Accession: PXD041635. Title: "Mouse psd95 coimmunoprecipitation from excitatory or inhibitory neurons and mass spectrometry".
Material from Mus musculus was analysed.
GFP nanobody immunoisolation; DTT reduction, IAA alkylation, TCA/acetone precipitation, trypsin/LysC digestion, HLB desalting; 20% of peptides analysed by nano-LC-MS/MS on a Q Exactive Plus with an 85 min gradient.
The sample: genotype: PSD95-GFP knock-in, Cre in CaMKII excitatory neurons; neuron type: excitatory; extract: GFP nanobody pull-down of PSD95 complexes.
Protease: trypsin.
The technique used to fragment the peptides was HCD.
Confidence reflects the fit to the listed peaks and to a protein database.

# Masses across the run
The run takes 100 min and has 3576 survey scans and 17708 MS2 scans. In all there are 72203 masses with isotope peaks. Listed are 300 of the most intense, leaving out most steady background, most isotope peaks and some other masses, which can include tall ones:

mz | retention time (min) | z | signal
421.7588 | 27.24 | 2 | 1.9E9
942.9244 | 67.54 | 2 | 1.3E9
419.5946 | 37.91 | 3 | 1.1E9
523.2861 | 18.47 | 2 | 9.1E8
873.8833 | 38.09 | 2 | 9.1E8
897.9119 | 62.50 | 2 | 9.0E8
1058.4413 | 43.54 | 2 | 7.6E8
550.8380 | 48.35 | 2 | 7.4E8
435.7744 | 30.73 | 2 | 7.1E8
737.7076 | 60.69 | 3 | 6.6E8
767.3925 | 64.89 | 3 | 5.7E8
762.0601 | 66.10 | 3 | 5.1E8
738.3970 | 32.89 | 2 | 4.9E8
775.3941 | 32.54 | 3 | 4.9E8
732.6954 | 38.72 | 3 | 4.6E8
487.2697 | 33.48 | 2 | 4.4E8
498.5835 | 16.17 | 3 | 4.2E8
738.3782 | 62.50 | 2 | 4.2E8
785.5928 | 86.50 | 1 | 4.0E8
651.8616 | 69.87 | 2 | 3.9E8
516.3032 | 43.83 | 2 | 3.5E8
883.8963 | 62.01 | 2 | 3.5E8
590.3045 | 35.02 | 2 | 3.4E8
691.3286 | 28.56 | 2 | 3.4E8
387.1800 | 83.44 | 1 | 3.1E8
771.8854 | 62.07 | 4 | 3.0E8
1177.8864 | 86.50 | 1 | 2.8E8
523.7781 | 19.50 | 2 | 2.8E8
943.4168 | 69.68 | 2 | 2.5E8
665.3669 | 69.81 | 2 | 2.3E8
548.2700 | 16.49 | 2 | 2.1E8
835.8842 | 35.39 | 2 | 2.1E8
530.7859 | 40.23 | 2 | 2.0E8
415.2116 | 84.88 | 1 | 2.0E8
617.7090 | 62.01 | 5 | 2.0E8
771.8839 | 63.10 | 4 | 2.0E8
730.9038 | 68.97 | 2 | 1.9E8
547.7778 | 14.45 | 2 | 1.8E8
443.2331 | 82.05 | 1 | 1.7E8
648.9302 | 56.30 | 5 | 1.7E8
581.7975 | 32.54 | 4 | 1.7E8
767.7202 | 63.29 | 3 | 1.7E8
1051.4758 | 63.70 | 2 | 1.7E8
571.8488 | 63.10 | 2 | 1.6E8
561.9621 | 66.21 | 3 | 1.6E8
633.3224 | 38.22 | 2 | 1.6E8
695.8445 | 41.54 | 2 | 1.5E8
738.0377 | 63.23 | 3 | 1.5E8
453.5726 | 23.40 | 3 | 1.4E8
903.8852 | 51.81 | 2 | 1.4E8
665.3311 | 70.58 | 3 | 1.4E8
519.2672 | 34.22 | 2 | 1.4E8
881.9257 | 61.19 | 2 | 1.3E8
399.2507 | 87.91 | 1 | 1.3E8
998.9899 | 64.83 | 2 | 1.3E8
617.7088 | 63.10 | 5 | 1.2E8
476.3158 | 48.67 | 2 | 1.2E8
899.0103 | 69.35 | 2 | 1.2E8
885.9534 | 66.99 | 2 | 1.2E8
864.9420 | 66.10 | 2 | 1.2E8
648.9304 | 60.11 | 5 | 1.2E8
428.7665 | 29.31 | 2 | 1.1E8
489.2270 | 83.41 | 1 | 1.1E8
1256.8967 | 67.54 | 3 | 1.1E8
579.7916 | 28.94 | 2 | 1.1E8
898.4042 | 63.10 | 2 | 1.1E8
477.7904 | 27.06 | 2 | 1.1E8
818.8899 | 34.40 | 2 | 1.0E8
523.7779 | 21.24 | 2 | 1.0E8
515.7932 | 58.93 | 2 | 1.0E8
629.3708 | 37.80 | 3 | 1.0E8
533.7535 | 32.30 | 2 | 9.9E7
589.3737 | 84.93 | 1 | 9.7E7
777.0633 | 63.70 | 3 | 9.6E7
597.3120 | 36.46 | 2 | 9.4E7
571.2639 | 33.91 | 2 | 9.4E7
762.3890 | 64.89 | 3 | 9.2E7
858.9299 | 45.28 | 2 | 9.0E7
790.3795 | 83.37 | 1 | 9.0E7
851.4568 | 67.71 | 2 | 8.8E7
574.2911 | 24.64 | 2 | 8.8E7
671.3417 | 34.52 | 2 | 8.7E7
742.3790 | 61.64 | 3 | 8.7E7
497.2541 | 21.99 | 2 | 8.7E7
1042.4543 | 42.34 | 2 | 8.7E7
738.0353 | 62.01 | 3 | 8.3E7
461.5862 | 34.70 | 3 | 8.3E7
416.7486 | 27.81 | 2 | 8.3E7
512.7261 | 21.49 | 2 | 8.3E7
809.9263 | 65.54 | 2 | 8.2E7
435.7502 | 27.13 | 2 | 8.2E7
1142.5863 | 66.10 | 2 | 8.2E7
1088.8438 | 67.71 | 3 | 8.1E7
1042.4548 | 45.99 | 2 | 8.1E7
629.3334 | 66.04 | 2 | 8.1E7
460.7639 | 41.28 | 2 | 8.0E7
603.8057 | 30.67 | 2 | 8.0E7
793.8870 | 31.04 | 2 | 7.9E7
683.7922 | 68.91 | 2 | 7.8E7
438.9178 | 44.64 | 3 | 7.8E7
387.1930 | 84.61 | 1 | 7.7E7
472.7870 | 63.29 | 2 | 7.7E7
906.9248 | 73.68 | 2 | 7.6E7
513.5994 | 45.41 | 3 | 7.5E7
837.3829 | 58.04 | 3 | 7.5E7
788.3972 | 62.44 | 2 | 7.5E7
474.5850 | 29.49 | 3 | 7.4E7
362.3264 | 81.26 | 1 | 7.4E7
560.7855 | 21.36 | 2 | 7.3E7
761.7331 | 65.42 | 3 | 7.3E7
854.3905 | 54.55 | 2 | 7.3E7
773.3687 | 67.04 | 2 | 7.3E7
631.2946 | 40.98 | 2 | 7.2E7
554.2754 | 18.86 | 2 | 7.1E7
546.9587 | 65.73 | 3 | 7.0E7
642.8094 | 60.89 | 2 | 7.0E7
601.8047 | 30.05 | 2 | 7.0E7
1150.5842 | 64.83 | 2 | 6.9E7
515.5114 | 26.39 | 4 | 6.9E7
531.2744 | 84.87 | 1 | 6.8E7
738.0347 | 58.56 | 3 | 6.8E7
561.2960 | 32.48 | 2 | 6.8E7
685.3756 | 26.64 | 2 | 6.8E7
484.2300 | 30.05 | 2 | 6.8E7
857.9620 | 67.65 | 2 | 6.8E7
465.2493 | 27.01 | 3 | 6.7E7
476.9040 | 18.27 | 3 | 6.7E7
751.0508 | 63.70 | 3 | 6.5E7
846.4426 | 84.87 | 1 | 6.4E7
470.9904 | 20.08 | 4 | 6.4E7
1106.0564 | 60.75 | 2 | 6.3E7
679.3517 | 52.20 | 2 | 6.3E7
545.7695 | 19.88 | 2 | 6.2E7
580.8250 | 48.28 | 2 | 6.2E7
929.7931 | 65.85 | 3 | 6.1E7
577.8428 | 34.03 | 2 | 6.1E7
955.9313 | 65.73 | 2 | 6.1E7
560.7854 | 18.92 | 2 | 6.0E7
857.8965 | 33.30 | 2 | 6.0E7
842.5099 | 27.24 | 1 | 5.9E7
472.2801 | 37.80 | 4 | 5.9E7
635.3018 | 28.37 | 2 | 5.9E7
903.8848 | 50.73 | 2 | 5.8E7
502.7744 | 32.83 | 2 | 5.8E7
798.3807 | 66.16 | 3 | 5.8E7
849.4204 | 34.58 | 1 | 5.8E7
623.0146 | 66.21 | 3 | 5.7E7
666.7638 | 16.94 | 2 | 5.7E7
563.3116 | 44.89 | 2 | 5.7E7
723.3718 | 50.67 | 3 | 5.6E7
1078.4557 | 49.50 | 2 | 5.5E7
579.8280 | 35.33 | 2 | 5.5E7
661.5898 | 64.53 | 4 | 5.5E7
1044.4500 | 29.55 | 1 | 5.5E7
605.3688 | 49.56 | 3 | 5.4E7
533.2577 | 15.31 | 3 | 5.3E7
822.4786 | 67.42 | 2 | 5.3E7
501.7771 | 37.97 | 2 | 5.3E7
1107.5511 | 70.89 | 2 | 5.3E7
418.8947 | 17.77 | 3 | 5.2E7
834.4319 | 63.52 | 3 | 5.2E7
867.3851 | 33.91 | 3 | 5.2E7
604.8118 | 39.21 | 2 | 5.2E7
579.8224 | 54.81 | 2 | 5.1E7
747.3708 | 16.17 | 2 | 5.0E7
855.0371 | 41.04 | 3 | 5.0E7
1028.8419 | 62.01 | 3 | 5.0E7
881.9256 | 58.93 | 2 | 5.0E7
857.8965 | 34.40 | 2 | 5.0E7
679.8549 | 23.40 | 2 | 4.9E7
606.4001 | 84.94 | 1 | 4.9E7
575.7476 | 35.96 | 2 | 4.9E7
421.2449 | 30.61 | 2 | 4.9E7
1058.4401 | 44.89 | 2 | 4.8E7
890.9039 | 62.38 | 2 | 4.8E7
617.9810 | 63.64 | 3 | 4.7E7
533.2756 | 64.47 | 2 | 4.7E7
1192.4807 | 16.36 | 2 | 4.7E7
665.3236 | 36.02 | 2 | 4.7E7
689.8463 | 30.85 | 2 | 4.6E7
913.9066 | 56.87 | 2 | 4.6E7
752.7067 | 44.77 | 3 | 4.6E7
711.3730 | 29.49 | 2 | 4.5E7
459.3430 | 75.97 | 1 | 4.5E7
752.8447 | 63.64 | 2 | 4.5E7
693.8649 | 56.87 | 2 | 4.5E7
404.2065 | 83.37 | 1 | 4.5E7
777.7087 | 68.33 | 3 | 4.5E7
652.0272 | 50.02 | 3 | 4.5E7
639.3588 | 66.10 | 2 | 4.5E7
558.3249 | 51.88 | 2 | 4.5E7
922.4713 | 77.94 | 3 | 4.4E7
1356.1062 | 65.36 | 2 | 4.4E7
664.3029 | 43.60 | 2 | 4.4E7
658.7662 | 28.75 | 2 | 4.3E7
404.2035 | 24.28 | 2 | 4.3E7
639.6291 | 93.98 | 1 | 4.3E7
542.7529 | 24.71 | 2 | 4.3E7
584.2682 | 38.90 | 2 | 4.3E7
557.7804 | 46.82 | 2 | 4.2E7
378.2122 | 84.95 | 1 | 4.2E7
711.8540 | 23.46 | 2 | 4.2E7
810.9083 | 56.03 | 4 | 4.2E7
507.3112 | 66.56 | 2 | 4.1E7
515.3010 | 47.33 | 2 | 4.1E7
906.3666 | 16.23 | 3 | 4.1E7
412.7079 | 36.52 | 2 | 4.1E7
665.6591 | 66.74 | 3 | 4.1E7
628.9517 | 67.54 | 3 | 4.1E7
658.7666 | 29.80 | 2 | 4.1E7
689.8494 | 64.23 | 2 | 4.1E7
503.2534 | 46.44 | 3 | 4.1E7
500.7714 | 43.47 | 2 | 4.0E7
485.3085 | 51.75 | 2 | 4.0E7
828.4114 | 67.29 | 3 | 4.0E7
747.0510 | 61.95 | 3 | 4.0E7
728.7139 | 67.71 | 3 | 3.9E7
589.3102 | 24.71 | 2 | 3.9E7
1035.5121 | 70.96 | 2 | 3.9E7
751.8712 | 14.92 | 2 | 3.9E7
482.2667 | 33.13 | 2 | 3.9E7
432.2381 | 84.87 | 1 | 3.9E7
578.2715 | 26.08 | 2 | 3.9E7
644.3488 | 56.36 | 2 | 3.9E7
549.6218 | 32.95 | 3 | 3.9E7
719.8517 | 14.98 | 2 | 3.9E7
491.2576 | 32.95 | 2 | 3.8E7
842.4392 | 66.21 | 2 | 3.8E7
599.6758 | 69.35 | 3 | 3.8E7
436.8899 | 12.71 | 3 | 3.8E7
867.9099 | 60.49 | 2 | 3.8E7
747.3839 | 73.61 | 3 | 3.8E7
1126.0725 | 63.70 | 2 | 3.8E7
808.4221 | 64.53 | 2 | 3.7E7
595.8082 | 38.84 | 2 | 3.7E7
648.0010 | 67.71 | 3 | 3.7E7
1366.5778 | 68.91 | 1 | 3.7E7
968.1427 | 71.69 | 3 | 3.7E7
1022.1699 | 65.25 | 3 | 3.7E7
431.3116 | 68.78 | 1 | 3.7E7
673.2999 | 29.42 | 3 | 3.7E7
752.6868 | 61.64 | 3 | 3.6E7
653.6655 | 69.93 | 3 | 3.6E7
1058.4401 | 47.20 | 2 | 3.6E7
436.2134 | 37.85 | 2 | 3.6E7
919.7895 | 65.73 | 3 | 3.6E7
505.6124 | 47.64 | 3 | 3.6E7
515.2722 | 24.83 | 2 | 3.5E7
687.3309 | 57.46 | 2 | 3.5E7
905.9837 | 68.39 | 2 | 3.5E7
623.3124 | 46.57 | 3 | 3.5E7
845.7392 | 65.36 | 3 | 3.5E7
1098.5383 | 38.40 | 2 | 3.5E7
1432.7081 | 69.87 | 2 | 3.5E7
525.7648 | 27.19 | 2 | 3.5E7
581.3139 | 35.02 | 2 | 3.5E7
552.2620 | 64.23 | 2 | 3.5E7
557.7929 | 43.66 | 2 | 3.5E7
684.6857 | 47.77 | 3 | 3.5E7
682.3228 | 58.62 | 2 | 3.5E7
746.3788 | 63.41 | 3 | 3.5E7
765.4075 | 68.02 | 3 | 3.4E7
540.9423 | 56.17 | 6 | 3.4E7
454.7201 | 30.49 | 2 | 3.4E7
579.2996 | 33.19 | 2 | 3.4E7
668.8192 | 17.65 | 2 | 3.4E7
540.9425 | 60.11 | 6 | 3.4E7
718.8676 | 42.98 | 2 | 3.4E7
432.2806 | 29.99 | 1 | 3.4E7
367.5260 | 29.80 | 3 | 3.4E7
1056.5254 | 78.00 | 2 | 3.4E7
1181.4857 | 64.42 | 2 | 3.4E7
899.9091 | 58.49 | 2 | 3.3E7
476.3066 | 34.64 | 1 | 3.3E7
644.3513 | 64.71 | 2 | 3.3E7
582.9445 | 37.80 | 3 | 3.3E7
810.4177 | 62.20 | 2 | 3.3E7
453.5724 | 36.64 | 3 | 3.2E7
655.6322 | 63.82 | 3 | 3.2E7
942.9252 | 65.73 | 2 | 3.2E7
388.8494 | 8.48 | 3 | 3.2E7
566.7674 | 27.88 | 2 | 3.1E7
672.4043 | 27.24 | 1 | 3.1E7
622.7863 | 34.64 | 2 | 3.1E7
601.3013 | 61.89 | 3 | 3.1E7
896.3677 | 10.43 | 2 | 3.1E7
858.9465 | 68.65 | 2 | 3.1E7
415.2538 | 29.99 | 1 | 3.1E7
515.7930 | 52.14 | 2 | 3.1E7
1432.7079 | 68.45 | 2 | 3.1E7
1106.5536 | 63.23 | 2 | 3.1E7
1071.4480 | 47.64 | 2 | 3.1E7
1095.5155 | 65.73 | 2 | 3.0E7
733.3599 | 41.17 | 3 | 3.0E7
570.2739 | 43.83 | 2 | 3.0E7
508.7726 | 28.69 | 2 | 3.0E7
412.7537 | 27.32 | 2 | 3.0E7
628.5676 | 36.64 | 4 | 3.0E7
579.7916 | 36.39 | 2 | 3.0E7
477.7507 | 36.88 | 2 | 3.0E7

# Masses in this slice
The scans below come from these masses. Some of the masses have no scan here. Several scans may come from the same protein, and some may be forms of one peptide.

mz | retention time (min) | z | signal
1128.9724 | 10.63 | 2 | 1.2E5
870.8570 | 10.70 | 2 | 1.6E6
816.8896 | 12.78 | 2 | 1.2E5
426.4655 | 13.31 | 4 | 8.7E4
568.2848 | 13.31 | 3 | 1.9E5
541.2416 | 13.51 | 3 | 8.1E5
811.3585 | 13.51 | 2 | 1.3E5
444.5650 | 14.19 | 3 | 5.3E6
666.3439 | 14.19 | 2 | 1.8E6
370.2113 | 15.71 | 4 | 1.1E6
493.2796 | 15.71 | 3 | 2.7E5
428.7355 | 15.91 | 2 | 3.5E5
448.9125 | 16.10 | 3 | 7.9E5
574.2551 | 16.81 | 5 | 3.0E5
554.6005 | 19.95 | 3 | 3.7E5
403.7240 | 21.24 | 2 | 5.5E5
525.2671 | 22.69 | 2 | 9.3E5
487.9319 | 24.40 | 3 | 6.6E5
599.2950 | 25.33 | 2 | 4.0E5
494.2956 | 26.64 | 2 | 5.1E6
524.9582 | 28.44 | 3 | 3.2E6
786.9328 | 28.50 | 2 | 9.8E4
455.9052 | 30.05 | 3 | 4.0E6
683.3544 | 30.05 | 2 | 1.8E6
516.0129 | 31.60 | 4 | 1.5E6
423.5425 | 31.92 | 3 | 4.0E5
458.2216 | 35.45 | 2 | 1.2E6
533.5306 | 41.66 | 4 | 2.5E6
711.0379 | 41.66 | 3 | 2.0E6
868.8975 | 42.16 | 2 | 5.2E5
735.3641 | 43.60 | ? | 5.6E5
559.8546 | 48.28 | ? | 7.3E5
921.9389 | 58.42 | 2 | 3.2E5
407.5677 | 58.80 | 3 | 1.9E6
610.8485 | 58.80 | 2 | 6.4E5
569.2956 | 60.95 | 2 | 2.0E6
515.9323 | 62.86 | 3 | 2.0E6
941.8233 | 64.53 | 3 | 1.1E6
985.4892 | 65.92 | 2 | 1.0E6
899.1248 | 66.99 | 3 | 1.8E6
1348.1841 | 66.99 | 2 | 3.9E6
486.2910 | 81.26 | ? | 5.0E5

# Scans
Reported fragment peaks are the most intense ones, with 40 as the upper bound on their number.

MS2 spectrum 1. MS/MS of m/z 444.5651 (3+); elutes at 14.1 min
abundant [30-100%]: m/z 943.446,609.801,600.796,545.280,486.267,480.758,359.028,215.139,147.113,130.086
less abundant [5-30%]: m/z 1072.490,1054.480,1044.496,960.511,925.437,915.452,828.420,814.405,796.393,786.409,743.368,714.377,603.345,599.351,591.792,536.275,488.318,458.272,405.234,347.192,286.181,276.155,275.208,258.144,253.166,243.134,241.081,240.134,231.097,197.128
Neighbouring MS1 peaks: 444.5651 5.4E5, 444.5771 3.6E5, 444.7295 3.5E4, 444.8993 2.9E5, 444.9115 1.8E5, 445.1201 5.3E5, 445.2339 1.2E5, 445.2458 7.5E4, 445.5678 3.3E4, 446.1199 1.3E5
Putative peptide: LEESLREQAEK, 0.99
Fragment ions:
- y1-NH3, 130.086
- y1, 147.113
- a2, 215.139
- b2, 243.134
- y2-H2O, 258.144
- y2, 276.155
- y3, 347.192
- y8++, 480.758
- internal ESLR, 486.267
- y9-H2O++, 536.275
- y9++, 545.280
- y10-H2O++, 600.796
- y10++, 609.801
- y6-NH3, 743.368
- y8, 960.511

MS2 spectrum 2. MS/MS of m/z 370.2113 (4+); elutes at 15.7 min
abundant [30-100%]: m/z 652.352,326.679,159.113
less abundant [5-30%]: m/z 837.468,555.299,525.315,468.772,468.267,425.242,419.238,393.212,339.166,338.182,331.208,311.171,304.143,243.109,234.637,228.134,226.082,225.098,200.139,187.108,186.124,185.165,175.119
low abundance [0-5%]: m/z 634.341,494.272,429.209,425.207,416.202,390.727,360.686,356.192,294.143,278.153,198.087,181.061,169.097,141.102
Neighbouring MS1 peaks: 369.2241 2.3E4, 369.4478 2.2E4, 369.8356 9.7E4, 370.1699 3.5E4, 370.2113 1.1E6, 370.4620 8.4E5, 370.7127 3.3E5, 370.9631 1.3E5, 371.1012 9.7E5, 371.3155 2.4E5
Putative peptide: SVQNLVGKPSHGVR, 0.99
Fragment ions:
- a2, 159.113
- b2-H2O, 169.097
- y1, 175.119
- internal GK, 186.124
- b2, 187.108
- internal VQ-CO, 200.139
- internal SH, 225.098
- internal VQ, 228.134
- y4++, 234.637
- internal QN, 243.109
- y5++, 278.153
- y6++, 326.679
- y3, 331.208
- internal QNL, 356.192
- y7++, 390.727
- y8++, 419.238
- b4, 429.209
- y4, 468.267
- y9++, 468.772
- y10++, 525.315
- y5, 555.299
- y6-H2O, 634.341
- y6, 652.352
- y8, 837.468

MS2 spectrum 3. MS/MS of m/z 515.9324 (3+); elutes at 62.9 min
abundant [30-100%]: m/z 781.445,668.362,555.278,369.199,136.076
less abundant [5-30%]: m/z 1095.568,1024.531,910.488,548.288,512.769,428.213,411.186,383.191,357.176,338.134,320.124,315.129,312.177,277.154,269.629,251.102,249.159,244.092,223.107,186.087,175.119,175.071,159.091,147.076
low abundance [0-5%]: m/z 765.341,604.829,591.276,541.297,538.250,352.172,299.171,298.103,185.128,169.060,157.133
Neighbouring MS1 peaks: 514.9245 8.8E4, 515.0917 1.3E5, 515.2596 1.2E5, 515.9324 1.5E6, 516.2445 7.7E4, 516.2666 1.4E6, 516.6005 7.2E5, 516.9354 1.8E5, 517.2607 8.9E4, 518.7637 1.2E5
Putative peptide: SSYLANEILWGHR, 0.99
Fragment ions:
- immonium Y, 136.076
- a2, 147.076
- internal LA-CO, 157.133
- immonium W, 159.091
- b2, 175.071
- y1, 175.119
- internal LA, 185.128
- internal AN, 186.087
- internal SY-CO, 223.107
- internal NE, 244.092
- internal YL-CO, 249.159
- internal SY, 251.102
- y4-NH3++, 269.629
- internal YL, 277.154
- internal LAN, 299.171
- y2, 312.177
- internal ANE, 315.129
- b3-H2O, 320.124
- b3, 338.134
- y3-NH3, 352.172
- internal NEI, 357.176
- y3, 369.199
- internal LANE, 428.213
- y8++, 512.769
- y4-NH3, 538.250
- y9++, 548.288
- y4, 555.278
- y10++, 604.829
- y5, 668.362
- b7, 765.341
- y6, 781.445
- y7, 910.488
- y8, 1024.531
- y9, 1095.568

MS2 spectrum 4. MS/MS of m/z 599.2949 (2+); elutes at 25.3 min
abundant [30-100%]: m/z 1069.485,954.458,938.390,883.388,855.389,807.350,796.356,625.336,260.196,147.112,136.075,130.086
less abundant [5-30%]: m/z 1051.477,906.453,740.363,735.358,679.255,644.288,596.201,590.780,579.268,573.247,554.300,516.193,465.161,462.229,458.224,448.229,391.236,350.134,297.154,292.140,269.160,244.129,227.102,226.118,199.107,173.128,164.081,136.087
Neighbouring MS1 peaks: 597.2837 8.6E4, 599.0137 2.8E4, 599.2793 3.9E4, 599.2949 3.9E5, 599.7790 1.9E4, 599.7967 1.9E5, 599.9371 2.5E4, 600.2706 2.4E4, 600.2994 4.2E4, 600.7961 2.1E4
Putative peptide: KDVDN[Deamidated]AYMIK, 0.99
Fragment ions:
- y1-NH3, 130.086
- immonium Y, 136.075
- y1, 147.112
- b2-H2O, 226.118
- b2-NH3, 227.102
- b2, 244.129
- y2, 260.196
- internal N[Deamidated]AY, 350.134
- y3, 391.236
- b4, 458.224
- internal DN[Deamidated]AY, 465.161
- y4, 554.300
- b5, 573.247
- precursor-NH3++, 590.780
- y5, 625.336
- b6, 644.288
- y6, 740.363
- b7, 807.350
- y7, 855.389
- b8, 938.390
- y8, 954.458
- b9, 1051.477
- y9, 1069.485

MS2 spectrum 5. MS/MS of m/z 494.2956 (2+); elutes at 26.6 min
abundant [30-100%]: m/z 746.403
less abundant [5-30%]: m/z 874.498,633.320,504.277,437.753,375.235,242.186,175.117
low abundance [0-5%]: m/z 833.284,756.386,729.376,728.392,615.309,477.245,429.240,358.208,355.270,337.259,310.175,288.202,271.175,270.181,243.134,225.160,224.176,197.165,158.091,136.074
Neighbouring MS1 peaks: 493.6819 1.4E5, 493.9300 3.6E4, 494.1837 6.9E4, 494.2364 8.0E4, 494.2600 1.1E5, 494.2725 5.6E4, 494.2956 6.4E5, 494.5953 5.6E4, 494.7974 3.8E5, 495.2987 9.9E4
Putative peptide: LKLEESLR, 0.99
Fragment ions:
- y1-NH3, 158.091
- y1, 175.117
- b2-H2O, 224.176
- b2-NH3, 225.160
- b2, 242.186
- internal LE, 243.134
- y2-NH3, 271.175
- y2, 288.202
- b3-H2O, 337.259
- b3, 355.270
- y3-NH3, 358.208
- y3, 375.235
- y7-NH3++, 429.240
- y7++, 437.753
- y4, 504.277
- y5-H2O, 615.309
- y5, 633.320
- y6-H2O, 728.392
- y6-NH3, 729.376
- y6, 746.403
- y7, 874.498

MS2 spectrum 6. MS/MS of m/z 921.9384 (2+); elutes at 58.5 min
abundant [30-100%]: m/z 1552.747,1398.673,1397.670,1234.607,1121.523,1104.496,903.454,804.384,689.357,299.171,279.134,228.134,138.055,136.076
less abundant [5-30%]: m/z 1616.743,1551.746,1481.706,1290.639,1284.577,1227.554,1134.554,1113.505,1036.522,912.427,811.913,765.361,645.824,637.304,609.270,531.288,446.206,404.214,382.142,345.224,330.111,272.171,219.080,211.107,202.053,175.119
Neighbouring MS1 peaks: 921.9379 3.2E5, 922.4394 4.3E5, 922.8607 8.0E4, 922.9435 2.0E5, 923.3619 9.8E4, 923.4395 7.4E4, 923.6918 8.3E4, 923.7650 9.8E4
Putative peptide: VQAM[Oxidation]YIW[Dioxidation]VDGTGEGLR, 0.90
Fragment ions:
- immonium Y, 136.076
- y1, 175.119
- b2-NH3, 211.107
- internal AM[Oxidation], 219.080
- b2, 228.134
- b3, 299.171
- y3, 345.224
- internal AM[Oxidation]Y, 382.142
- b4, 446.206
- y5, 531.288
- b5, 609.270
- y7, 689.357
- y8, 804.384
- y9, 903.454
- y10-NH3, 1104.496
- y10, 1121.523
- y11, 1234.607
- y12, 1397.670
- y12 isotope, 1398.673
- y14-CH4SO, 1551.746

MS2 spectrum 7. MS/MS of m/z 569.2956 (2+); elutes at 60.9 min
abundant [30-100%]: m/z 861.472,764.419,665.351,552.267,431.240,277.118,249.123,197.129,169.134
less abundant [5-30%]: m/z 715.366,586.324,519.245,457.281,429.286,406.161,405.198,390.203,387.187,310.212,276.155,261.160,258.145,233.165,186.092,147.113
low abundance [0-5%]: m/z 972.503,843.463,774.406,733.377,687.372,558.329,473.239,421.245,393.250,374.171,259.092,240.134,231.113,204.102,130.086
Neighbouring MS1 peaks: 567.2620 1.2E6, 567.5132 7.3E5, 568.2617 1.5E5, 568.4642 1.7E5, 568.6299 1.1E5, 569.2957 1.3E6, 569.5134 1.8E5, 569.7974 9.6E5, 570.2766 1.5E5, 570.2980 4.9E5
Putative peptide: FEPVLFEEK, 0.99
Fragment ions:
- y1-NH3, 130.086
- y1, 147.113
- internal PV-CO, 169.134
- internal PV, 197.129
- internal LF-CO, 233.165
- a2, 249.123
- y2-H2O, 258.145
- internal EE, 259.092
- internal LF, 261.160
- y2, 276.155
- b2, 277.118
- internal PVL, 310.212
- b3, 374.171
- y3-H2O, 387.187
- internal LFE, 390.203
- y3, 405.198
- internal FEE, 406.161
- y7++, 431.240
- internal PVLF, 457.281
- b4, 473.239
- internal LFEE, 519.245
- y4, 552.267
- a5, 558.329
- b5, 586.324
- y5, 665.351
- internal PVLFEE, 715.366
- y6, 764.419
- y7-H2O, 843.463
- y7, 861.472
- y8-H2O, 972.503

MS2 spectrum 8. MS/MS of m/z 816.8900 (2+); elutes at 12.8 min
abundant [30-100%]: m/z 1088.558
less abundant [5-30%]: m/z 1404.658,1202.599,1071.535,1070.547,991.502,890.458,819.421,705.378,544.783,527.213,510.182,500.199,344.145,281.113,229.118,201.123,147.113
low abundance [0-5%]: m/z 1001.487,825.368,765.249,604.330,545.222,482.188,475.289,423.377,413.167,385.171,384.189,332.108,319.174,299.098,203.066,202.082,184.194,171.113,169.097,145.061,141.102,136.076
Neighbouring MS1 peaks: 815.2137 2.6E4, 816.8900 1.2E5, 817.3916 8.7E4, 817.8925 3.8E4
Putative peptide: VEN[Deamidated]SNPTANTEQTVK, 0.99
Fragment ions:
- y1, 147.113
- a2, 201.123
- internal SN, 202.082
- internal N[Deamidated]S, 203.066
- b2, 229.118
- internal EN[Deamidated]S, 332.108
- b3, 344.145
- internal NPTA, 384.189
- b4-H2O, 413.167
- y4, 475.289
- b5-H2O, 527.213
- y10++, 544.783
- b5, 545.222
- y5, 604.330
- y6, 705.378
- y7, 819.421
- y8, 890.458
- y9, 991.502
- y10-H2O, 1070.547
- y10-NH3, 1071.535
- y10, 1088.558
- y11, 1202.599
- y13, 1404.658

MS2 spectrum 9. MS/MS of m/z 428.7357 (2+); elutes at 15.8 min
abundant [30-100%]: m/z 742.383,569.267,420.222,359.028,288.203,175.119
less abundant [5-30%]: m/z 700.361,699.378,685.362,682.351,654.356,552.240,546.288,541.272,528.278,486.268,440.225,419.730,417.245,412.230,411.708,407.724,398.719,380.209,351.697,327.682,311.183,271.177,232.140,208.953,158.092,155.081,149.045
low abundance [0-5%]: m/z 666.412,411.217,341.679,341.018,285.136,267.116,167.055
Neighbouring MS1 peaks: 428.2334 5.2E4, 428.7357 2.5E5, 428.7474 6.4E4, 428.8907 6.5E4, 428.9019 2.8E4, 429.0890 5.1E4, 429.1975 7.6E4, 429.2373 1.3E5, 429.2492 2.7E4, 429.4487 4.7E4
Putative peptide: REEIPGR, 0.60
Fragment ions:
- y1-NH3, 158.092
- y1, 175.119
- y2, 232.140
- y3-H2O, 311.183
- b6++, 341.679
- precursor-H2O++, 419.730
- precursor-NH3++, 420.222
- b4, 528.278
- a6, 654.356
- b6, 682.351
- y6, 700.361

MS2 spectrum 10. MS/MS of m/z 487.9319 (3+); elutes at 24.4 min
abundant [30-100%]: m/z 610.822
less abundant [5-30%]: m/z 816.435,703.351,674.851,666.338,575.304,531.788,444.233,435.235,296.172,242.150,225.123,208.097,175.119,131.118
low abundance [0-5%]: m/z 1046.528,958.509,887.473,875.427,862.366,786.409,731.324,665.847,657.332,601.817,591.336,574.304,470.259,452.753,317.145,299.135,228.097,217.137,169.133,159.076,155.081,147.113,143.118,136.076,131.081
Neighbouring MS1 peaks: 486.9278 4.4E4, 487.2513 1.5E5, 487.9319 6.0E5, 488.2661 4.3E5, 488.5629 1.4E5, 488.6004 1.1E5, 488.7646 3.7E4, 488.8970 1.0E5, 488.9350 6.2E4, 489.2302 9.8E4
Putative peptide: LQASSAALERPYR, 0.99
Fragment ions:
- internal AS-CO, 131.081
- immonium Y, 136.076
- internal AS, 159.076
- y1, 175.119
- b2-NH3, 225.123
- b2, 242.150
- y4++, 296.172
- internal ASSA, 317.145
- y3, 435.235
- y7++, 452.753
- y9++, 531.788
- y4-NH3, 574.304
- y10++, 575.304
- y4, 591.336
- y11-H2O++, 601.817
- y11++, 610.822
- y12-H2O++, 665.847
- y12-NH3++, 666.338
- y12++, 674.851
- y5-NH3, 703.351
- y6-NH3, 816.435
- y7-NH3, 887.473
- y8-NH3, 958.509

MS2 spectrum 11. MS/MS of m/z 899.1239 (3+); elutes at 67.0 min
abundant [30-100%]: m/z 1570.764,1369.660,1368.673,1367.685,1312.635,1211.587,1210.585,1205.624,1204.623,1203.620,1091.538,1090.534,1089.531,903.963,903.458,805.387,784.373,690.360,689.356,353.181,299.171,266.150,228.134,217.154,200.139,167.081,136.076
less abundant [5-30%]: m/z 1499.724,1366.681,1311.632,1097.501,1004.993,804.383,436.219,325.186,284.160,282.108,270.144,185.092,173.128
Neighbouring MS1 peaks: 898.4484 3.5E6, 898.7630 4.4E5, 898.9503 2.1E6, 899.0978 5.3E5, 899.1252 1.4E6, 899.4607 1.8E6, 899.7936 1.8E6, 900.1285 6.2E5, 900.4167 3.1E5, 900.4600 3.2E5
Putative peptide: NLQQYHPTDITGPLNLSDPSVSTVV, 0.90
Fragment ions:
- immonium Y, 136.076
- a2, 200.139
- y2, 217.154
- b2, 228.134
- internal PSV-H2O, 266.150
- internal PSV, 284.160
- internal PLN, 325.186
- b6, 784.373
- b16++, 903.458
- b16++ isotope, 903.963
- b9, 1097.501
- b10, 1210.585
- b10 isotope, 1211.587
- b11, 1311.632
- b11 isotope, 1312.635
Probable second peptide in the scan: VQAMYIWVDGTGEGLR [z=2] - b3 299.171, y7 689.356, y8 804.383, y10 1089.531

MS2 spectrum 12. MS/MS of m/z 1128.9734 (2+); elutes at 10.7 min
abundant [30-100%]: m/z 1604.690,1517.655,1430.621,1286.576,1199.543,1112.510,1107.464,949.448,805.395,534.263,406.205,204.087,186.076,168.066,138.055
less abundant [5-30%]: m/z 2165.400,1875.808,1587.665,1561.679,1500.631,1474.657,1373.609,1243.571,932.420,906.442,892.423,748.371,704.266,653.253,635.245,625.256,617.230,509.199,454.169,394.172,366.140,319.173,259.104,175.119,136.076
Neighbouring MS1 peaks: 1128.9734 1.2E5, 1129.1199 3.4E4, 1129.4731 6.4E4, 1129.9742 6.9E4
Putative peptide: GSSSGGGYSSGSSSYGSGGR[Deamidated]QSGSR, 0.90
Fragment ions:
- immonium Y, 136.076
- y1, 175.119
- internal SGGG, 259.104
- y3, 319.173
- y4, 406.205
- y5, 534.263
- a8, 625.256
- b8-H2O, 635.245
- b8, 653.253
- y7, 748.371
- y8, 805.395
- y9, 892.423
- y10-NH3, 932.420
- y10, 949.448
- y11, 1112.510
- y12, 1199.543
- y13, 1286.576
- y14, 1373.609
- y15, 1430.621
- y16-NH3, 1500.631
- y16, 1517.655
- y17-NH3, 1587.665
- y17, 1604.690

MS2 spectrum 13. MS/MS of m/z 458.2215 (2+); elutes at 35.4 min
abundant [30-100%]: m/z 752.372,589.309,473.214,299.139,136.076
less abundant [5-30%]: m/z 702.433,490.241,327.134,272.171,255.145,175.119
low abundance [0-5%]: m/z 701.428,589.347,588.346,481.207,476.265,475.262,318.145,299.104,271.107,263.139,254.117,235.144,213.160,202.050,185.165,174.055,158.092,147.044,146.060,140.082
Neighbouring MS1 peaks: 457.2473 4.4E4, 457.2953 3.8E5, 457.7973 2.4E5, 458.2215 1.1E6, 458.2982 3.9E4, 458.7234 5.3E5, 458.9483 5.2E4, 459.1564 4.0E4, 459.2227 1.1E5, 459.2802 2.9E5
Putative peptide: unknown

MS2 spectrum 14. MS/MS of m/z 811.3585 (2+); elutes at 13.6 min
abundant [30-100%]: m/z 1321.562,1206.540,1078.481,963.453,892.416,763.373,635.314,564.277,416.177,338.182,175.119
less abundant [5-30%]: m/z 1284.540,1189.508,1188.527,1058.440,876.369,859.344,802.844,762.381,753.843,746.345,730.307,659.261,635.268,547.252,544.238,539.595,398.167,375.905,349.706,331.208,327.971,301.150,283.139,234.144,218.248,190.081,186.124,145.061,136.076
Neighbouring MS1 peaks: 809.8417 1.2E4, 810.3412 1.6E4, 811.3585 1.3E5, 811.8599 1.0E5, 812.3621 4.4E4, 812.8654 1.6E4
Putative peptide: N[Deamidated]GKDQDAEQAPEYR, 0.99
Fragment ions:
- immonium Y, 136.076
- a2, 145.061
- y1, 175.119
- internal GK, 186.124
- b3-H2O, 283.139
- b3, 301.150
- y2, 338.182
- b4-H2O, 398.167
- b4, 416.177
- b5, 544.238
- y4-NH3, 547.252
- y4, 564.277
- y5, 635.314
- b6, 659.261
- b7, 730.307
- y6-NH3, 746.345
- y13++, 753.843
- y6, 763.373
- precursor-NH3++, 802.844
- b8, 859.344
- y7, 892.416
- y8, 963.453
- b10, 1058.440
- y9, 1078.481
- y10-H2O, 1188.527
- y10-NH3, 1189.508
- y10, 1206.540
- b12, 1284.540
- y11, 1321.562

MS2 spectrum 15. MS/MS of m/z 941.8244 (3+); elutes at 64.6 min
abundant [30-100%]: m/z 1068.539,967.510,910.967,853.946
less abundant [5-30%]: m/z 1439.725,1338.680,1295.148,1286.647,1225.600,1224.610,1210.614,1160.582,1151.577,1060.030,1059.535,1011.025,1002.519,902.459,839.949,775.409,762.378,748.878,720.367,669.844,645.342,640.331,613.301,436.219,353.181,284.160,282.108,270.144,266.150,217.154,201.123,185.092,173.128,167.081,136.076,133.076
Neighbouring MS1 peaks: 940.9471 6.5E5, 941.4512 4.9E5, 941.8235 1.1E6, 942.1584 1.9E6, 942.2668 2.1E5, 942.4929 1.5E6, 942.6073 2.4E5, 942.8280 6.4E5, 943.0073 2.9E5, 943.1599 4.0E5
Against scan 11, the neutral mass is about 128.10 Da heavier. Recurring here: that scan's y2. Moved by the same mass, divided by the ion's charge: scan 11's b9 to 1225.600 (b10 here), b10 to 1338.680 (b11 here), b11 to 1439.725 (b12 here), b16++ to 967.510 (b17++ here).
Putative peptide: KNLQQYHPTDITGPLNLSDPSVSTVV, 0.90
Fragment ions:
- immonium Y, 136.076
- internal PS-H2O, 167.081
- internal LS-CO, 173.128
- internal PS, 185.092
- internal LS, 201.123
- y2, 217.154
- internal PSV-H2O, 266.150
- internal PSV, 284.160
- b10++, 613.301
- internal PLNLSD, 640.331
- b11++, 669.844
- b12++, 720.367
- b13++, 748.878
- b6, 775.409
- b15++, 853.946
- b16-NH3++, 902.459
- b16++, 910.967
- b17++, 967.510
- b18-NH3++, 1002.519
- b18++, 1011.025
- b19-H2O++, 1059.535
- b19-NH3++, 1060.030
- b19++, 1068.539
- b21-H2O++, 1151.577
- b21++, 1160.582
- b10, 1225.600
- b24-H2O++, 1295.148
- b11, 1338.680
- b12, 1439.725

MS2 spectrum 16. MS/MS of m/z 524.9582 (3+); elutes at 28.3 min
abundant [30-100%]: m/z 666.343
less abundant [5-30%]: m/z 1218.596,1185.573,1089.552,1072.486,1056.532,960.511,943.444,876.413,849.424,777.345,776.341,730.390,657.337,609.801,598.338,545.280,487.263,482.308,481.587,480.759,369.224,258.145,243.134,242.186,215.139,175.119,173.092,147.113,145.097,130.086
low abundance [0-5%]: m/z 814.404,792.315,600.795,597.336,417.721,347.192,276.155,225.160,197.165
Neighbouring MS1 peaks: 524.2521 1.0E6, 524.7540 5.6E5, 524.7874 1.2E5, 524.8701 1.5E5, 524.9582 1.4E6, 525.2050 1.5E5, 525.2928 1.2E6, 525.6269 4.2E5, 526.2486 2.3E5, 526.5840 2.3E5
Relative to scan 1, this peptide measures about 241.18 Da heavier. Shared peaks include scan 1's y1, y2, y3, y8, y8++, y9++ and y10++.
Putative peptide: LKLEESLREQAEK, 0.99
Fragment ions:
- y1-NH3, 130.086
- y1, 147.113
- internal LE-CO, 215.139
- b2-NH3, 225.160
- b2, 242.186
- internal LE, 243.134
- y2-H2O, 258.145
- y2, 276.155
- y3, 347.192
- y8++, 480.759
- y12+++, 487.263
- y9++, 545.280
- y10-H2O++, 600.795
- y10++, 609.801
- y11-H2O++, 657.337
- y11++, 666.343
- y12++, 730.390
- y8, 960.511
- y9, 1089.552
- y10, 1218.596

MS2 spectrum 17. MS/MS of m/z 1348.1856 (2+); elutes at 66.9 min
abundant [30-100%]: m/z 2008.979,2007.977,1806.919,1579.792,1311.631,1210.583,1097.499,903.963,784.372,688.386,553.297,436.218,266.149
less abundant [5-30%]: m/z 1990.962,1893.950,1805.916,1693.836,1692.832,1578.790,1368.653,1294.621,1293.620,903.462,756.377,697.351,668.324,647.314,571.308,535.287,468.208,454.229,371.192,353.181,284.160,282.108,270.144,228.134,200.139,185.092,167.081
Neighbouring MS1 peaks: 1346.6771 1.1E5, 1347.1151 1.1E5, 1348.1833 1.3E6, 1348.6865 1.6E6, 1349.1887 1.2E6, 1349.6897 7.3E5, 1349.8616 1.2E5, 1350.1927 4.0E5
The same neutral mass as scan 11, in a different charge state and at about the same time. Shared peaks include that scan's b2, b6, b9, b10, b11 and b16++.
Putative peptide: NLQQYHPTDITGPLNLSDPSVSTVV, 0.90
Fragment ions:
- internal PS-H2O, 167.081
- internal PS, 185.092
- a2, 200.139
- b2, 228.134
- internal PSV-H2O, 266.149
- internal PSV, 284.160
- internal PSVS, 371.192
- internal PSVSTV, 571.308
- b5, 647.314
- y7, 688.386
- a6, 756.377
- b6, 784.372
- b16++, 903.462
- b16++ isotope, 903.963
- b9, 1097.499
- b10, 1210.583
- b11-H2O, 1293.620
- b11-H2O isotope, 1294.621
- b11, 1311.631
- b12, 1368.653
- b14, 1578.790
- b14 isotope, 1579.792
- b15, 1692.832
- b15 isotope, 1693.836
- b16, 1805.916
- b16 isotope, 1806.919
- b18-NH3, 1990.962
- b18, 2007.977
- b18 isotope, 2008.979

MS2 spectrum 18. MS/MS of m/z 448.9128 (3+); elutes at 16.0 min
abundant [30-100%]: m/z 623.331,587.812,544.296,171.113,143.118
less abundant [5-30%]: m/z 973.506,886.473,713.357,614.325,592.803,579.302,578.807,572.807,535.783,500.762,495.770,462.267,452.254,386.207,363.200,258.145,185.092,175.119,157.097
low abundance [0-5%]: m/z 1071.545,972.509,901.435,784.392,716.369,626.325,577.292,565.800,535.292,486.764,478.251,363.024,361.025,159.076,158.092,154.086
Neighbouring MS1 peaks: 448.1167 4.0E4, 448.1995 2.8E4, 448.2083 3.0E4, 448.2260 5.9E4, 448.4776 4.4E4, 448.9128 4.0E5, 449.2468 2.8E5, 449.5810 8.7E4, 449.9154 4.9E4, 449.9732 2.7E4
Putative peptide: VASPSGLRDSTVR, 0.99
Fragment ions:
- a2, 143.118
- internal SP-CO, 157.097
- y1-NH3, 158.092
- internal AS, 159.076
- b2, 171.113
- y1, 175.119
- internal SP, 185.092
- b3, 258.145
- y10+++, 363.200
- y8++, 452.254
- y4, 462.267
- y9-H2O++, 486.764
- y9++, 495.770
- y10-H2O++, 535.292
- y10-NH3++, 535.783
- y10++, 544.296
- y5, 577.292
- y11-H2O++, 578.807
- y11-NH3++, 579.302
- y11++, 587.812
- y12-H2O++, 614.325
- y12++, 623.331
- internal PSGLRD, 626.325
- y6-NH3, 716.369
- y8-NH3, 886.473
- y9-NH3, 973.506
- b11, 1071.545

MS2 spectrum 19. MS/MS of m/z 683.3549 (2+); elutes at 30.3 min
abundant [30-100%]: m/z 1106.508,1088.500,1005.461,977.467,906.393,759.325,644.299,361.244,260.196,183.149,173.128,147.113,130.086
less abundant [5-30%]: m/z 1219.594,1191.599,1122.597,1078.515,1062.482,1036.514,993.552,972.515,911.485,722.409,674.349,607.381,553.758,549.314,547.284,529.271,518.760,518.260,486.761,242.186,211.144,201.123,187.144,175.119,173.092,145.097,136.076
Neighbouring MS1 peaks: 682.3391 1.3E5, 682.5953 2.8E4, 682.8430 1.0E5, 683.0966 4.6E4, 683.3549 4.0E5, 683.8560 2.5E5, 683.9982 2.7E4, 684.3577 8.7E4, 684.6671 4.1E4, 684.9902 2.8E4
Putative peptide: RTAAEN[Deamidated]DFVTLK, 0.99
Fragment ions:
- y1-NH3, 130.086
- internal TA-CO, 145.097
- y1, 147.113
- internal TA, 173.092
- internal VT-CO, 173.128
- internal VT, 201.123
- y2-H2O, 242.186
- y2, 260.196
- y3, 361.244
- b5, 529.271
- b10++, 553.758
- y5, 607.381
- b6, 644.299
- precursor-H2O++, 674.349
- y6, 722.409
- b7, 759.325
- b8, 906.393
- a9, 977.467
- b9, 1005.461
- a10, 1078.515
- b10-H2O, 1088.500
- b10, 1106.508
- a11, 1191.599
- b11, 1219.594

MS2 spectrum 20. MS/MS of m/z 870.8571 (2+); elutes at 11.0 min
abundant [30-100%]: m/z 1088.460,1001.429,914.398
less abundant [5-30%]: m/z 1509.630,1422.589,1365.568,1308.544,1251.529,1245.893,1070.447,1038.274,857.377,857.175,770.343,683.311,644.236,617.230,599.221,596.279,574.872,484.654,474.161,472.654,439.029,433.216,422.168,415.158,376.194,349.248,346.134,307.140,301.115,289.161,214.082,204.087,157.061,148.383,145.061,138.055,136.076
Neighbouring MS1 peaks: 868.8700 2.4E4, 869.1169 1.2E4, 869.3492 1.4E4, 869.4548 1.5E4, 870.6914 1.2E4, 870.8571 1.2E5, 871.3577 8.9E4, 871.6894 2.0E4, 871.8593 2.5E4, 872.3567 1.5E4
Relative to scan 12, the neutral mass is about 516.23 Da lighter. Moved by the same mass: that scan's y8 to 289.161 (y3 here), y9 to 376.194 (y4 here), y10 to 433.216 (y5 here), y11 to 596.279 (y6 here), y12 to 683.311 (y7 here).
Putative peptide: GSSSGGGYSSGSSSYGSGGR, 0.99
Fragment ions:
- immonium Y, 136.076
- b2, 145.061
- b3-H2O, 214.082
- y3, 289.161
- b4-H2O, 301.115
- y4, 376.194
- b6-H2O, 415.158
- y5, 433.216
- y6, 596.279
- y7, 683.311
- y8, 770.343
- y9, 857.377
- y10, 914.398
- y11, 1001.429
- y12-H2O, 1070.447
- y12, 1088.460
- y13, 1251.529
- y14, 1308.544
- y15, 1365.568
- y16, 1422.589
- y17, 1509.630

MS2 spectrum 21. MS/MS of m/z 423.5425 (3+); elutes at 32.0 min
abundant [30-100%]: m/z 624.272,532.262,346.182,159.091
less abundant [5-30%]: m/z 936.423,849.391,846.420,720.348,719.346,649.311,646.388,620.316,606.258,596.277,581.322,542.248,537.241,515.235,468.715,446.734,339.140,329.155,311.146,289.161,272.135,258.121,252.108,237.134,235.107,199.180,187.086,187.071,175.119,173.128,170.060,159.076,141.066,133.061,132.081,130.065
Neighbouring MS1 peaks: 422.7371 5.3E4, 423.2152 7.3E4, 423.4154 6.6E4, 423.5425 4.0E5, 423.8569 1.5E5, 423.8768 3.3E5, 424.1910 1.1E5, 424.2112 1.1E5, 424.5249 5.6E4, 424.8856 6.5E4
Putative peptide: DAVHNSLWGNR, 0.99
Fragment ions:
- a2, 159.076
- immonium W, 159.091
- y1, 175.119
- b2, 187.071
- internal VH, 237.134
- internal HN, 252.108
- y4-NH3++, 258.121
- y2-NH3, 272.135
- y2, 289.161
- y3-NH3, 329.155
- internal HNS, 339.140
- y3, 346.182
- y4-NH3, 515.235
- y4, 532.262
- b5, 537.241
- a6, 596.277
- b6-H2O, 606.258
- b6, 624.272
- b7-H2O, 719.346
- y7, 846.420

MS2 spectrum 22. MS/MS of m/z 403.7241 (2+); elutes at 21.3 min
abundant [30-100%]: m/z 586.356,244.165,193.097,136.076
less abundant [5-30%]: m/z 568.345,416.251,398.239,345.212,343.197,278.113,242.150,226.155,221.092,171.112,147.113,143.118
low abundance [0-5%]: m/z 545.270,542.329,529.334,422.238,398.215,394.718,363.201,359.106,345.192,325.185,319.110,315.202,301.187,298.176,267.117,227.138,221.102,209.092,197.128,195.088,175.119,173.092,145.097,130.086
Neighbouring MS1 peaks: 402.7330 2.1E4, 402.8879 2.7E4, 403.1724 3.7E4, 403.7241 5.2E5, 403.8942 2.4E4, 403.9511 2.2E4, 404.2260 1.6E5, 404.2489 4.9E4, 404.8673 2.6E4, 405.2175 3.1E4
Putative peptide: GYGIATPK, 0.99
Fragment ions:
- y1-NH3, 130.086
- immonium Y, 136.076
- internal GI-CO, 143.118
- internal AT-CO, 145.097
- y1, 147.113
- internal GI, 171.112
- internal AT, 173.092
- a2, 193.097
- b2, 221.092
- y2-H2O, 226.155
- y2-NH3, 227.138
- internal GIA, 242.150
- y2, 244.165
- b3, 278.113
- internal GIAT, 343.197
- y3, 345.212
- precursor-H2O++, 394.718
- y4-H2O, 398.239
- y4, 416.251
- y5, 529.334
- b6-H2O, 545.270
- y6-H2O, 568.345
- y6, 586.356

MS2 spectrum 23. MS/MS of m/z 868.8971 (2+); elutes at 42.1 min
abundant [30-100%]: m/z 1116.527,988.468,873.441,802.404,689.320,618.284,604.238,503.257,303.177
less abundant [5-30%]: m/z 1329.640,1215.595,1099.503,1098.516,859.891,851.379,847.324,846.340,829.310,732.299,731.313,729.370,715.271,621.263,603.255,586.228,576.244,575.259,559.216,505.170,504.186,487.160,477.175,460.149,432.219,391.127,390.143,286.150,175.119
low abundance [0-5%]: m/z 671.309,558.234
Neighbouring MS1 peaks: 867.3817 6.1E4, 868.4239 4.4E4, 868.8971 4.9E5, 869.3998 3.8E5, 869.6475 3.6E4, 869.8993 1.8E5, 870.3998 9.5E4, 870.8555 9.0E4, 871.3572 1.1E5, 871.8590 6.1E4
Putative peptide: QC[Trioxidation]KNVQDAIADAEQR, 0.80
Fragment ions:
- y1, 175.119
- y2-NH3, 286.150
- y2, 303.177
- b3-H2O, 390.143
- b3-NH3, 391.127
- y3, 432.219
- y4, 503.257
- b4-H2O, 504.186
- b4-NH3, 505.170
- b5-H2O, 603.255
- b5-NH3, 604.238
- y5, 618.284
- b5, 621.263
- y6-H2O, 671.309
- y6, 689.320
- y13++, 729.370
- b6-H2O, 731.313
- b6-NH3, 732.299
- y7, 802.404
- b7-H2O, 846.340
- b7-NH3, 847.324
- precursor-H2O++, 859.891
- y8, 873.441
- y9, 988.468
- y10-H2O, 1098.516
- y10-NH3, 1099.503
- y10, 1116.527
- y11, 1215.595
- y12, 1329.640

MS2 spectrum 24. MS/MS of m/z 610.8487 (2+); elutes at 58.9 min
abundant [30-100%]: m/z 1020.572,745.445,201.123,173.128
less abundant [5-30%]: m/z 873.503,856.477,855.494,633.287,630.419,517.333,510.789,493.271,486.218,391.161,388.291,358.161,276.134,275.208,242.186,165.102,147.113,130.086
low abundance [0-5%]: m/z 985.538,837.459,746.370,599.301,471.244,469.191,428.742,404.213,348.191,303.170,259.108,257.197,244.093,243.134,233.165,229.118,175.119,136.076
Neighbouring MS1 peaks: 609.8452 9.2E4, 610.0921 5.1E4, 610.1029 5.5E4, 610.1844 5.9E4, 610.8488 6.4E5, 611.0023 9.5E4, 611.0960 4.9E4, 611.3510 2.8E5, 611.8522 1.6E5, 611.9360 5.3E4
Putative peptide: SLFQDLELKK, 0.99
Fragment ions:
- y1-NH3, 130.086
- y1, 147.113
- a2, 173.128
- b2, 201.123
- internal DL, 229.118
- internal LK, 242.186
- internal LE, 243.134
- internal QD, 244.093
- y2-H2O, 257.197
- y2, 275.208
- internal FQ, 276.134
- b3, 348.191
- internal DLE, 358.161
- y3, 388.291
- internal FQD, 391.161
- y7-NH3++, 428.742
- internal DLEL, 471.244
- internal QDLE, 486.218
- y8++, 510.789
- y4, 517.333
- y5, 630.419
- y6, 745.445
- y7-H2O, 855.494
- y7-NH3, 856.477
- y7, 873.503
- y8, 1020.572

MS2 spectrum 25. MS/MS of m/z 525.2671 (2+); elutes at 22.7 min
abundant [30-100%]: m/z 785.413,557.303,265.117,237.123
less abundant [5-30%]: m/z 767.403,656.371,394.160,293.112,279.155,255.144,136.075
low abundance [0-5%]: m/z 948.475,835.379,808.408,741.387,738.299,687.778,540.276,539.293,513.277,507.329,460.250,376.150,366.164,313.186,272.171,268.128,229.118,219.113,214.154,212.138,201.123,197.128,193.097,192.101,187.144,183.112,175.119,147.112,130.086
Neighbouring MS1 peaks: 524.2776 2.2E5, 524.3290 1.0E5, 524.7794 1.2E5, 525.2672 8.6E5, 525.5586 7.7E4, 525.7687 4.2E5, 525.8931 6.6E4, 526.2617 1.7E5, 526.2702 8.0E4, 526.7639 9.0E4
Putative peptide: TYEVPSTPR, 0.99
Fragment ions:
- immonium Y, 136.075
- y1, 175.119
- internal VP, 197.128
- internal EV-CO, 201.123
- internal EV, 229.118
- a2, 237.123
- y2-NH3, 255.144
- b2, 265.117
- y2, 272.171
- y5++, 279.155
- internal YE, 293.112
- a3, 366.164
- b3-H2O, 376.150
- b3, 394.160
- y4, 460.250
- y5-H2O, 539.293
- y5-NH3, 540.276
- y5, 557.303
- y6, 656.371
- y7-H2O, 767.403
- y7, 785.413
- y8, 948.475

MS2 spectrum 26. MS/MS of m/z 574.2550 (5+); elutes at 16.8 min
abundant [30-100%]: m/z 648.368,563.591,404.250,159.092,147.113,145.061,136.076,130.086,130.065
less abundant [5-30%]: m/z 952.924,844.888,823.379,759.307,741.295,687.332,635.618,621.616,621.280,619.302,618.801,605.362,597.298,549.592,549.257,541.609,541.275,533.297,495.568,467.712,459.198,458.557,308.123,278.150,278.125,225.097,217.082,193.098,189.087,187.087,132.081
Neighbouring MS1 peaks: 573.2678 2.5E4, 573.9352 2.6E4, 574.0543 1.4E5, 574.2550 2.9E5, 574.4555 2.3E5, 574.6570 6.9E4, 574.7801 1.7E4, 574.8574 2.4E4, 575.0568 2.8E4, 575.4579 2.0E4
Putative peptide: unassigned

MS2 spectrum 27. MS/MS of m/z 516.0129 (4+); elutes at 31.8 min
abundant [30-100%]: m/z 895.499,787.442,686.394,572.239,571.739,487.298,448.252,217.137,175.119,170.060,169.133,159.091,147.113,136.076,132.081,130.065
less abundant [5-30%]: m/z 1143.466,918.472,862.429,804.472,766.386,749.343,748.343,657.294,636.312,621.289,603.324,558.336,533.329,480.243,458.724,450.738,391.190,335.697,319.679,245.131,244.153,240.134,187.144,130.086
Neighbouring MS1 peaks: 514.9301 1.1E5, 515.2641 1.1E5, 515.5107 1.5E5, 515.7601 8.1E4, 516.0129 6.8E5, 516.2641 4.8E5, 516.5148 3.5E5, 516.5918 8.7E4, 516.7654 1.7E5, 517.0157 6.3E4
Putative peptide: WSTLEEKEYPGAHTATIK, 0.60
Fragment ions:
- y1-NH3, 130.086
- immonium Y, 136.076
- y1, 147.113
- immonium W, 159.091
- y6++, 335.697
- y9++, 448.252
- y5, 533.329
- y9, 895.499

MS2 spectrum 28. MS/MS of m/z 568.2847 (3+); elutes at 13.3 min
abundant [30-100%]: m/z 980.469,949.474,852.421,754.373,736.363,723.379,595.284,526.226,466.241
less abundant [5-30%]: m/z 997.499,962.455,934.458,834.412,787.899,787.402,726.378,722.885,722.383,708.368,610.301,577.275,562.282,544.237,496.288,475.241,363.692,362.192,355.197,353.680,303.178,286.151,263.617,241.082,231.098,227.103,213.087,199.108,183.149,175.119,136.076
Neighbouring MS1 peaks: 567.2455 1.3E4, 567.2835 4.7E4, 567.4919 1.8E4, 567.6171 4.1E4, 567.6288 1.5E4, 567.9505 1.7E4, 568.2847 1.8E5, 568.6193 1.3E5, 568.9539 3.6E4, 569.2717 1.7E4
Putative peptide: EEERPLPEKEYQR, 0.99
Fragment ions:
- immonium Y, 136.076
- y1, 175.119
- internal PE-CO, 199.108
- internal PE, 227.103
- a2, 231.098
- b2-H2O, 241.082
- b4-H2O++, 263.617
- y2-NH3, 286.151
- y2, 303.178
- y5-NH3++, 353.680
- internal PEK, 355.197
- y5++, 362.192
- y3, 466.241
- y7++, 475.241
- internal ERPL, 496.288
- b4-H2O, 526.226
- b4, 544.237
- precursor-H2O+++, 562.282
- y4-H2O, 577.275
- y4, 595.284
- b10-H2O++, 610.301
- y11++, 722.885
- y5, 723.379
- a6, 726.378
- b6-H2O, 736.363
- b6, 754.373
- y12++, 787.402
- y12++ isotope, 787.899
- y6, 852.421
- y7, 949.474
- b8-H2O, 962.455
- b8, 980.469

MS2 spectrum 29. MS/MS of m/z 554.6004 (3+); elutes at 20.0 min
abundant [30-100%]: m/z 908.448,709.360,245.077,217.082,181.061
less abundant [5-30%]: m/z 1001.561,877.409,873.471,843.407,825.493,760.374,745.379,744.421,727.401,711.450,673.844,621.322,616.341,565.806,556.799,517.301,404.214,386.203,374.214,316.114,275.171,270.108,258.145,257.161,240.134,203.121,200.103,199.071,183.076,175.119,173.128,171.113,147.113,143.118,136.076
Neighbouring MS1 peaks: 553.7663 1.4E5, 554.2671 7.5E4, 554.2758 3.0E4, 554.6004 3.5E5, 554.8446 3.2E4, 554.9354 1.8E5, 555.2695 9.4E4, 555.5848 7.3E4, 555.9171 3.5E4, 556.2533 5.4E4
Putative peptide: DEASEEKEQVLEQK, 0.99
Fragment ions:
- y1, 147.113
- a2, 217.082
- b2, 245.077
- y2-H2O, 257.161
- y2-NH3, 258.145
- y2, 275.171
- b3, 316.114
- y3-H2O, 386.203
- y3, 404.214
- y4, 517.301
- y9-H2O++, 556.799
- y9++, 565.806
- y10-H2O++, 621.322
- y11++, 673.844
- y12++, 709.360
- y6-NH3, 727.401
- y6, 744.421
- y7, 873.471
- y8, 1001.561

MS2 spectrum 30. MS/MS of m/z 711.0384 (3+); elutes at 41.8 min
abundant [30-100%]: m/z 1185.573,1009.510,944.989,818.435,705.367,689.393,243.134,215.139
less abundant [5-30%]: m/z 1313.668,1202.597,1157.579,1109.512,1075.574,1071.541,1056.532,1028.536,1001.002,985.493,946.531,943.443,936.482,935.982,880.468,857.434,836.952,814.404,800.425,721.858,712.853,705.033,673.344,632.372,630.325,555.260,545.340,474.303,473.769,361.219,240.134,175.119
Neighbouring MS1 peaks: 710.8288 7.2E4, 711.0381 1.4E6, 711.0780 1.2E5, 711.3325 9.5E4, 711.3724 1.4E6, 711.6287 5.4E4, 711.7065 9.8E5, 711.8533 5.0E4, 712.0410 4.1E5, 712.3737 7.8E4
Relative to scan 1, this peptide measures about 799.42 Da heavier. Shared peaks include scan 1's b2. Moved by the same mass, divided by the ion's charge: scan 1's y1 to 946.531 (y9 here), y2 to 1075.574 (y10 here), y8++ to 880.468 (y16++ here), y9++ to 944.989 (y17++ here), y10++ to 1009.510 (y18++ here).
Putative peptide: LEESLREQAEKEGSALSVR, 0.99
Fragment ions:
- y1, 175.119
- a2, 215.139
- b2, 243.134
- y3, 361.219
- y9++, 473.769
- y4, 474.303
- y5, 545.340
- y17+++, 630.325
- y6, 632.372
- y18+++, 673.344
- y7, 689.393
- precursor-H2O+++, 705.033
- precursor-NH3+++, 705.367
- b12-H2O++, 712.853
- b12++, 721.858
- y8-H2O, 800.425
- y8, 818.435
- y15++, 836.952
- b7, 857.434
- y16++, 880.468
- y17-H2O++, 935.982
- y17-NH3++, 936.482
- y17++, 944.989
- y9, 946.531
- b8, 985.493
- y18-NH3++, 1001.002
- y18++, 1009.510
- a9, 1028.536
- b9, 1056.532
- y10, 1075.574
- a10, 1157.579
- b10, 1185.573
- b11, 1313.668

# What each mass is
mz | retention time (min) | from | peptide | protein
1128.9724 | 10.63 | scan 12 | GSSSGGGYSSGSSSYGSGGR[Deamidated]QSGSR | KRT2 of Homo sapiens (or a close relative), a contaminant
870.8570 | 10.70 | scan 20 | GSSSGGGYSSGSSSYGSGGR | KRT2 of Homo sapiens (or a close relative), a contaminant
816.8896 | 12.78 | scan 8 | VEN[Deamidated]SNPTANTEQTVK | Lrrc7
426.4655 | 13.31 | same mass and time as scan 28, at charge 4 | EEERPLPEKEYQR | Kcna1
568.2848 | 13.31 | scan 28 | EEERPLPEKEYQR | Kcna1
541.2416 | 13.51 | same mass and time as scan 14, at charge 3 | N[Deamidated]GKDQDAEQAPEYR | Mog
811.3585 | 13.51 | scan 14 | N[Deamidated]GKDQDAEQAPEYR | Mog
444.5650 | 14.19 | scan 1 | LEESLREQAEK | Kcnj10
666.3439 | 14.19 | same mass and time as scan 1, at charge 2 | LEESLREQAEK | Kcnj10
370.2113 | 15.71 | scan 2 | SVQNLVGKPSHGVR | Lrrc7
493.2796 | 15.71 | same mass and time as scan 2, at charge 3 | SVQNLVGKPSHGVR | Lrrc7
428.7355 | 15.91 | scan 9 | REEIPGR (uncertain) | Txlng, if the peptide is right
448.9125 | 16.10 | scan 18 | VASPSGLRDSTVR | Kcnj10
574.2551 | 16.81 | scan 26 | unknown | -
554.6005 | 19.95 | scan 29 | DEASEEKEQVLEQK | Map1a
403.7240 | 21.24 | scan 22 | GYGIATPK | Gria2 (or a close relative)
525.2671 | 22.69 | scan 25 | TYEVPSTPR | Kcnj12
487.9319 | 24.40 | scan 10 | LQASSAALERPYR | Kcnj12
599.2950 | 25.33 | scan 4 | KDVDN[Deamidated]AYMIK | KRT2 of Homo sapiens (or a close relative), a contaminant
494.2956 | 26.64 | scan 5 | LKLEESLR | Kcnj10
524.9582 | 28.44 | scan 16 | LKLEESLREQAEK | Kcnj10
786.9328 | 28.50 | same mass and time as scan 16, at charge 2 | LKLEESLREQAEK | Kcnj10
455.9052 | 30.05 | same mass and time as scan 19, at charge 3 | RTAAEN[Deamidated]DFVTLK | KRT2 of Homo sapiens (or a close relative), a contaminant
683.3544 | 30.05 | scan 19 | RTAAEN[Deamidated]DFVTLK | KRT2 of Homo sapiens (or a close relative), a contaminant
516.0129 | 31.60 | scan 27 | WSTLEEKEYPGAHTATIK (uncertain) | Gria2, if the peptide is right
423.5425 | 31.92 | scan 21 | DAVHNSLWGNR | Lrrc7
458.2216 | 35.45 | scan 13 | unknown | -
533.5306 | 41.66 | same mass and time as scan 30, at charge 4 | LEESLREQAEKEGSALSVR | Kcnj10
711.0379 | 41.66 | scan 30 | LEESLREQAEKEGSALSVR | Kcnj10
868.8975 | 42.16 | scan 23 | QC[Trioxidation]KNVQDAIADAEQR (uncertain) | KRT2 of Homo sapiens (or a close relative), a contaminant, if the peptide is right
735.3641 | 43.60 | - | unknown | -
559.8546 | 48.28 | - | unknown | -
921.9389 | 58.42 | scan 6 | VQAM[Oxidation]YIW[Dioxidation]VDGTGEGLR | Glul
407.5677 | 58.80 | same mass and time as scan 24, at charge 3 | SLFQDLELKK | Gria2
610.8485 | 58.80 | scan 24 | SLFQDLELKK | Gria2
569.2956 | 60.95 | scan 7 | FEPVLFEEK | Kcnj12
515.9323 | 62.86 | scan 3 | SSYLANEILWGHR | Kcnj12 (or a close relative)
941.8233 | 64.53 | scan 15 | KNLQQYHPTDITGPLNLSDPSVSTVV | Grin1
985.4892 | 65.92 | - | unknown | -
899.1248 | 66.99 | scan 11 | NLQQYHPTDITGPLNLSDPSVSTVV | Grin1
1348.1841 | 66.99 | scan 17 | NLQQYHPTDITGPLNLSDPSVSTVV | Grin1
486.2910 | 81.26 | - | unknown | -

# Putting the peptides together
- Scans 1, 5, 16, 18 and 30: 5 peptides of ATP-sensitive inward rectifier potassium channel 10 (Kcnj10, Q9JM63). These scans cover residues 336-348 and 355-375 of its 379 residues.
- Scans 2, 8 and 21: 3 peptides of Leucine-rich repeat-containing protein 7 (Lrrc7, Q80TE7). These scans cover residues 582-610 and 715-725 of its 1490 residues.
- Scans 3, 7, 10 and 25: 4 peptides of ATP-sensitive inward rectifier potassium channel 12 (Kcnj12, P52187). These scans cover residues 314-335, 348-356 and 410-422 of its 427 residues. 1 of the peptides could also come from a close relative.
- Scans 4, 12, 19 and 20: 4 peptides of Keratin, type II cytoskeletal 2 epidermal (KRT2, P35908, Homo sapiens), a common contaminant. These scans cover residues 275-296 and 525-549 of its 639 residues. Scan 23 may belong here too.
- Scans 11, 15 and 17: 2 peptides of Isoform 2 of Glutamate receptor ionotropic, NMDA 1 (Grin1, P35438-2). These scans cover residues 860-885 of its 885 residues.
- Scans 22 and 24: 2 peptides of Glutamate receptor 2 (Gria2, P23819). These scans cover residues 194-203 and 752-759 of its 883 residues. 1 of the peptides could also come from a close relative. Scan 27 may belong here too.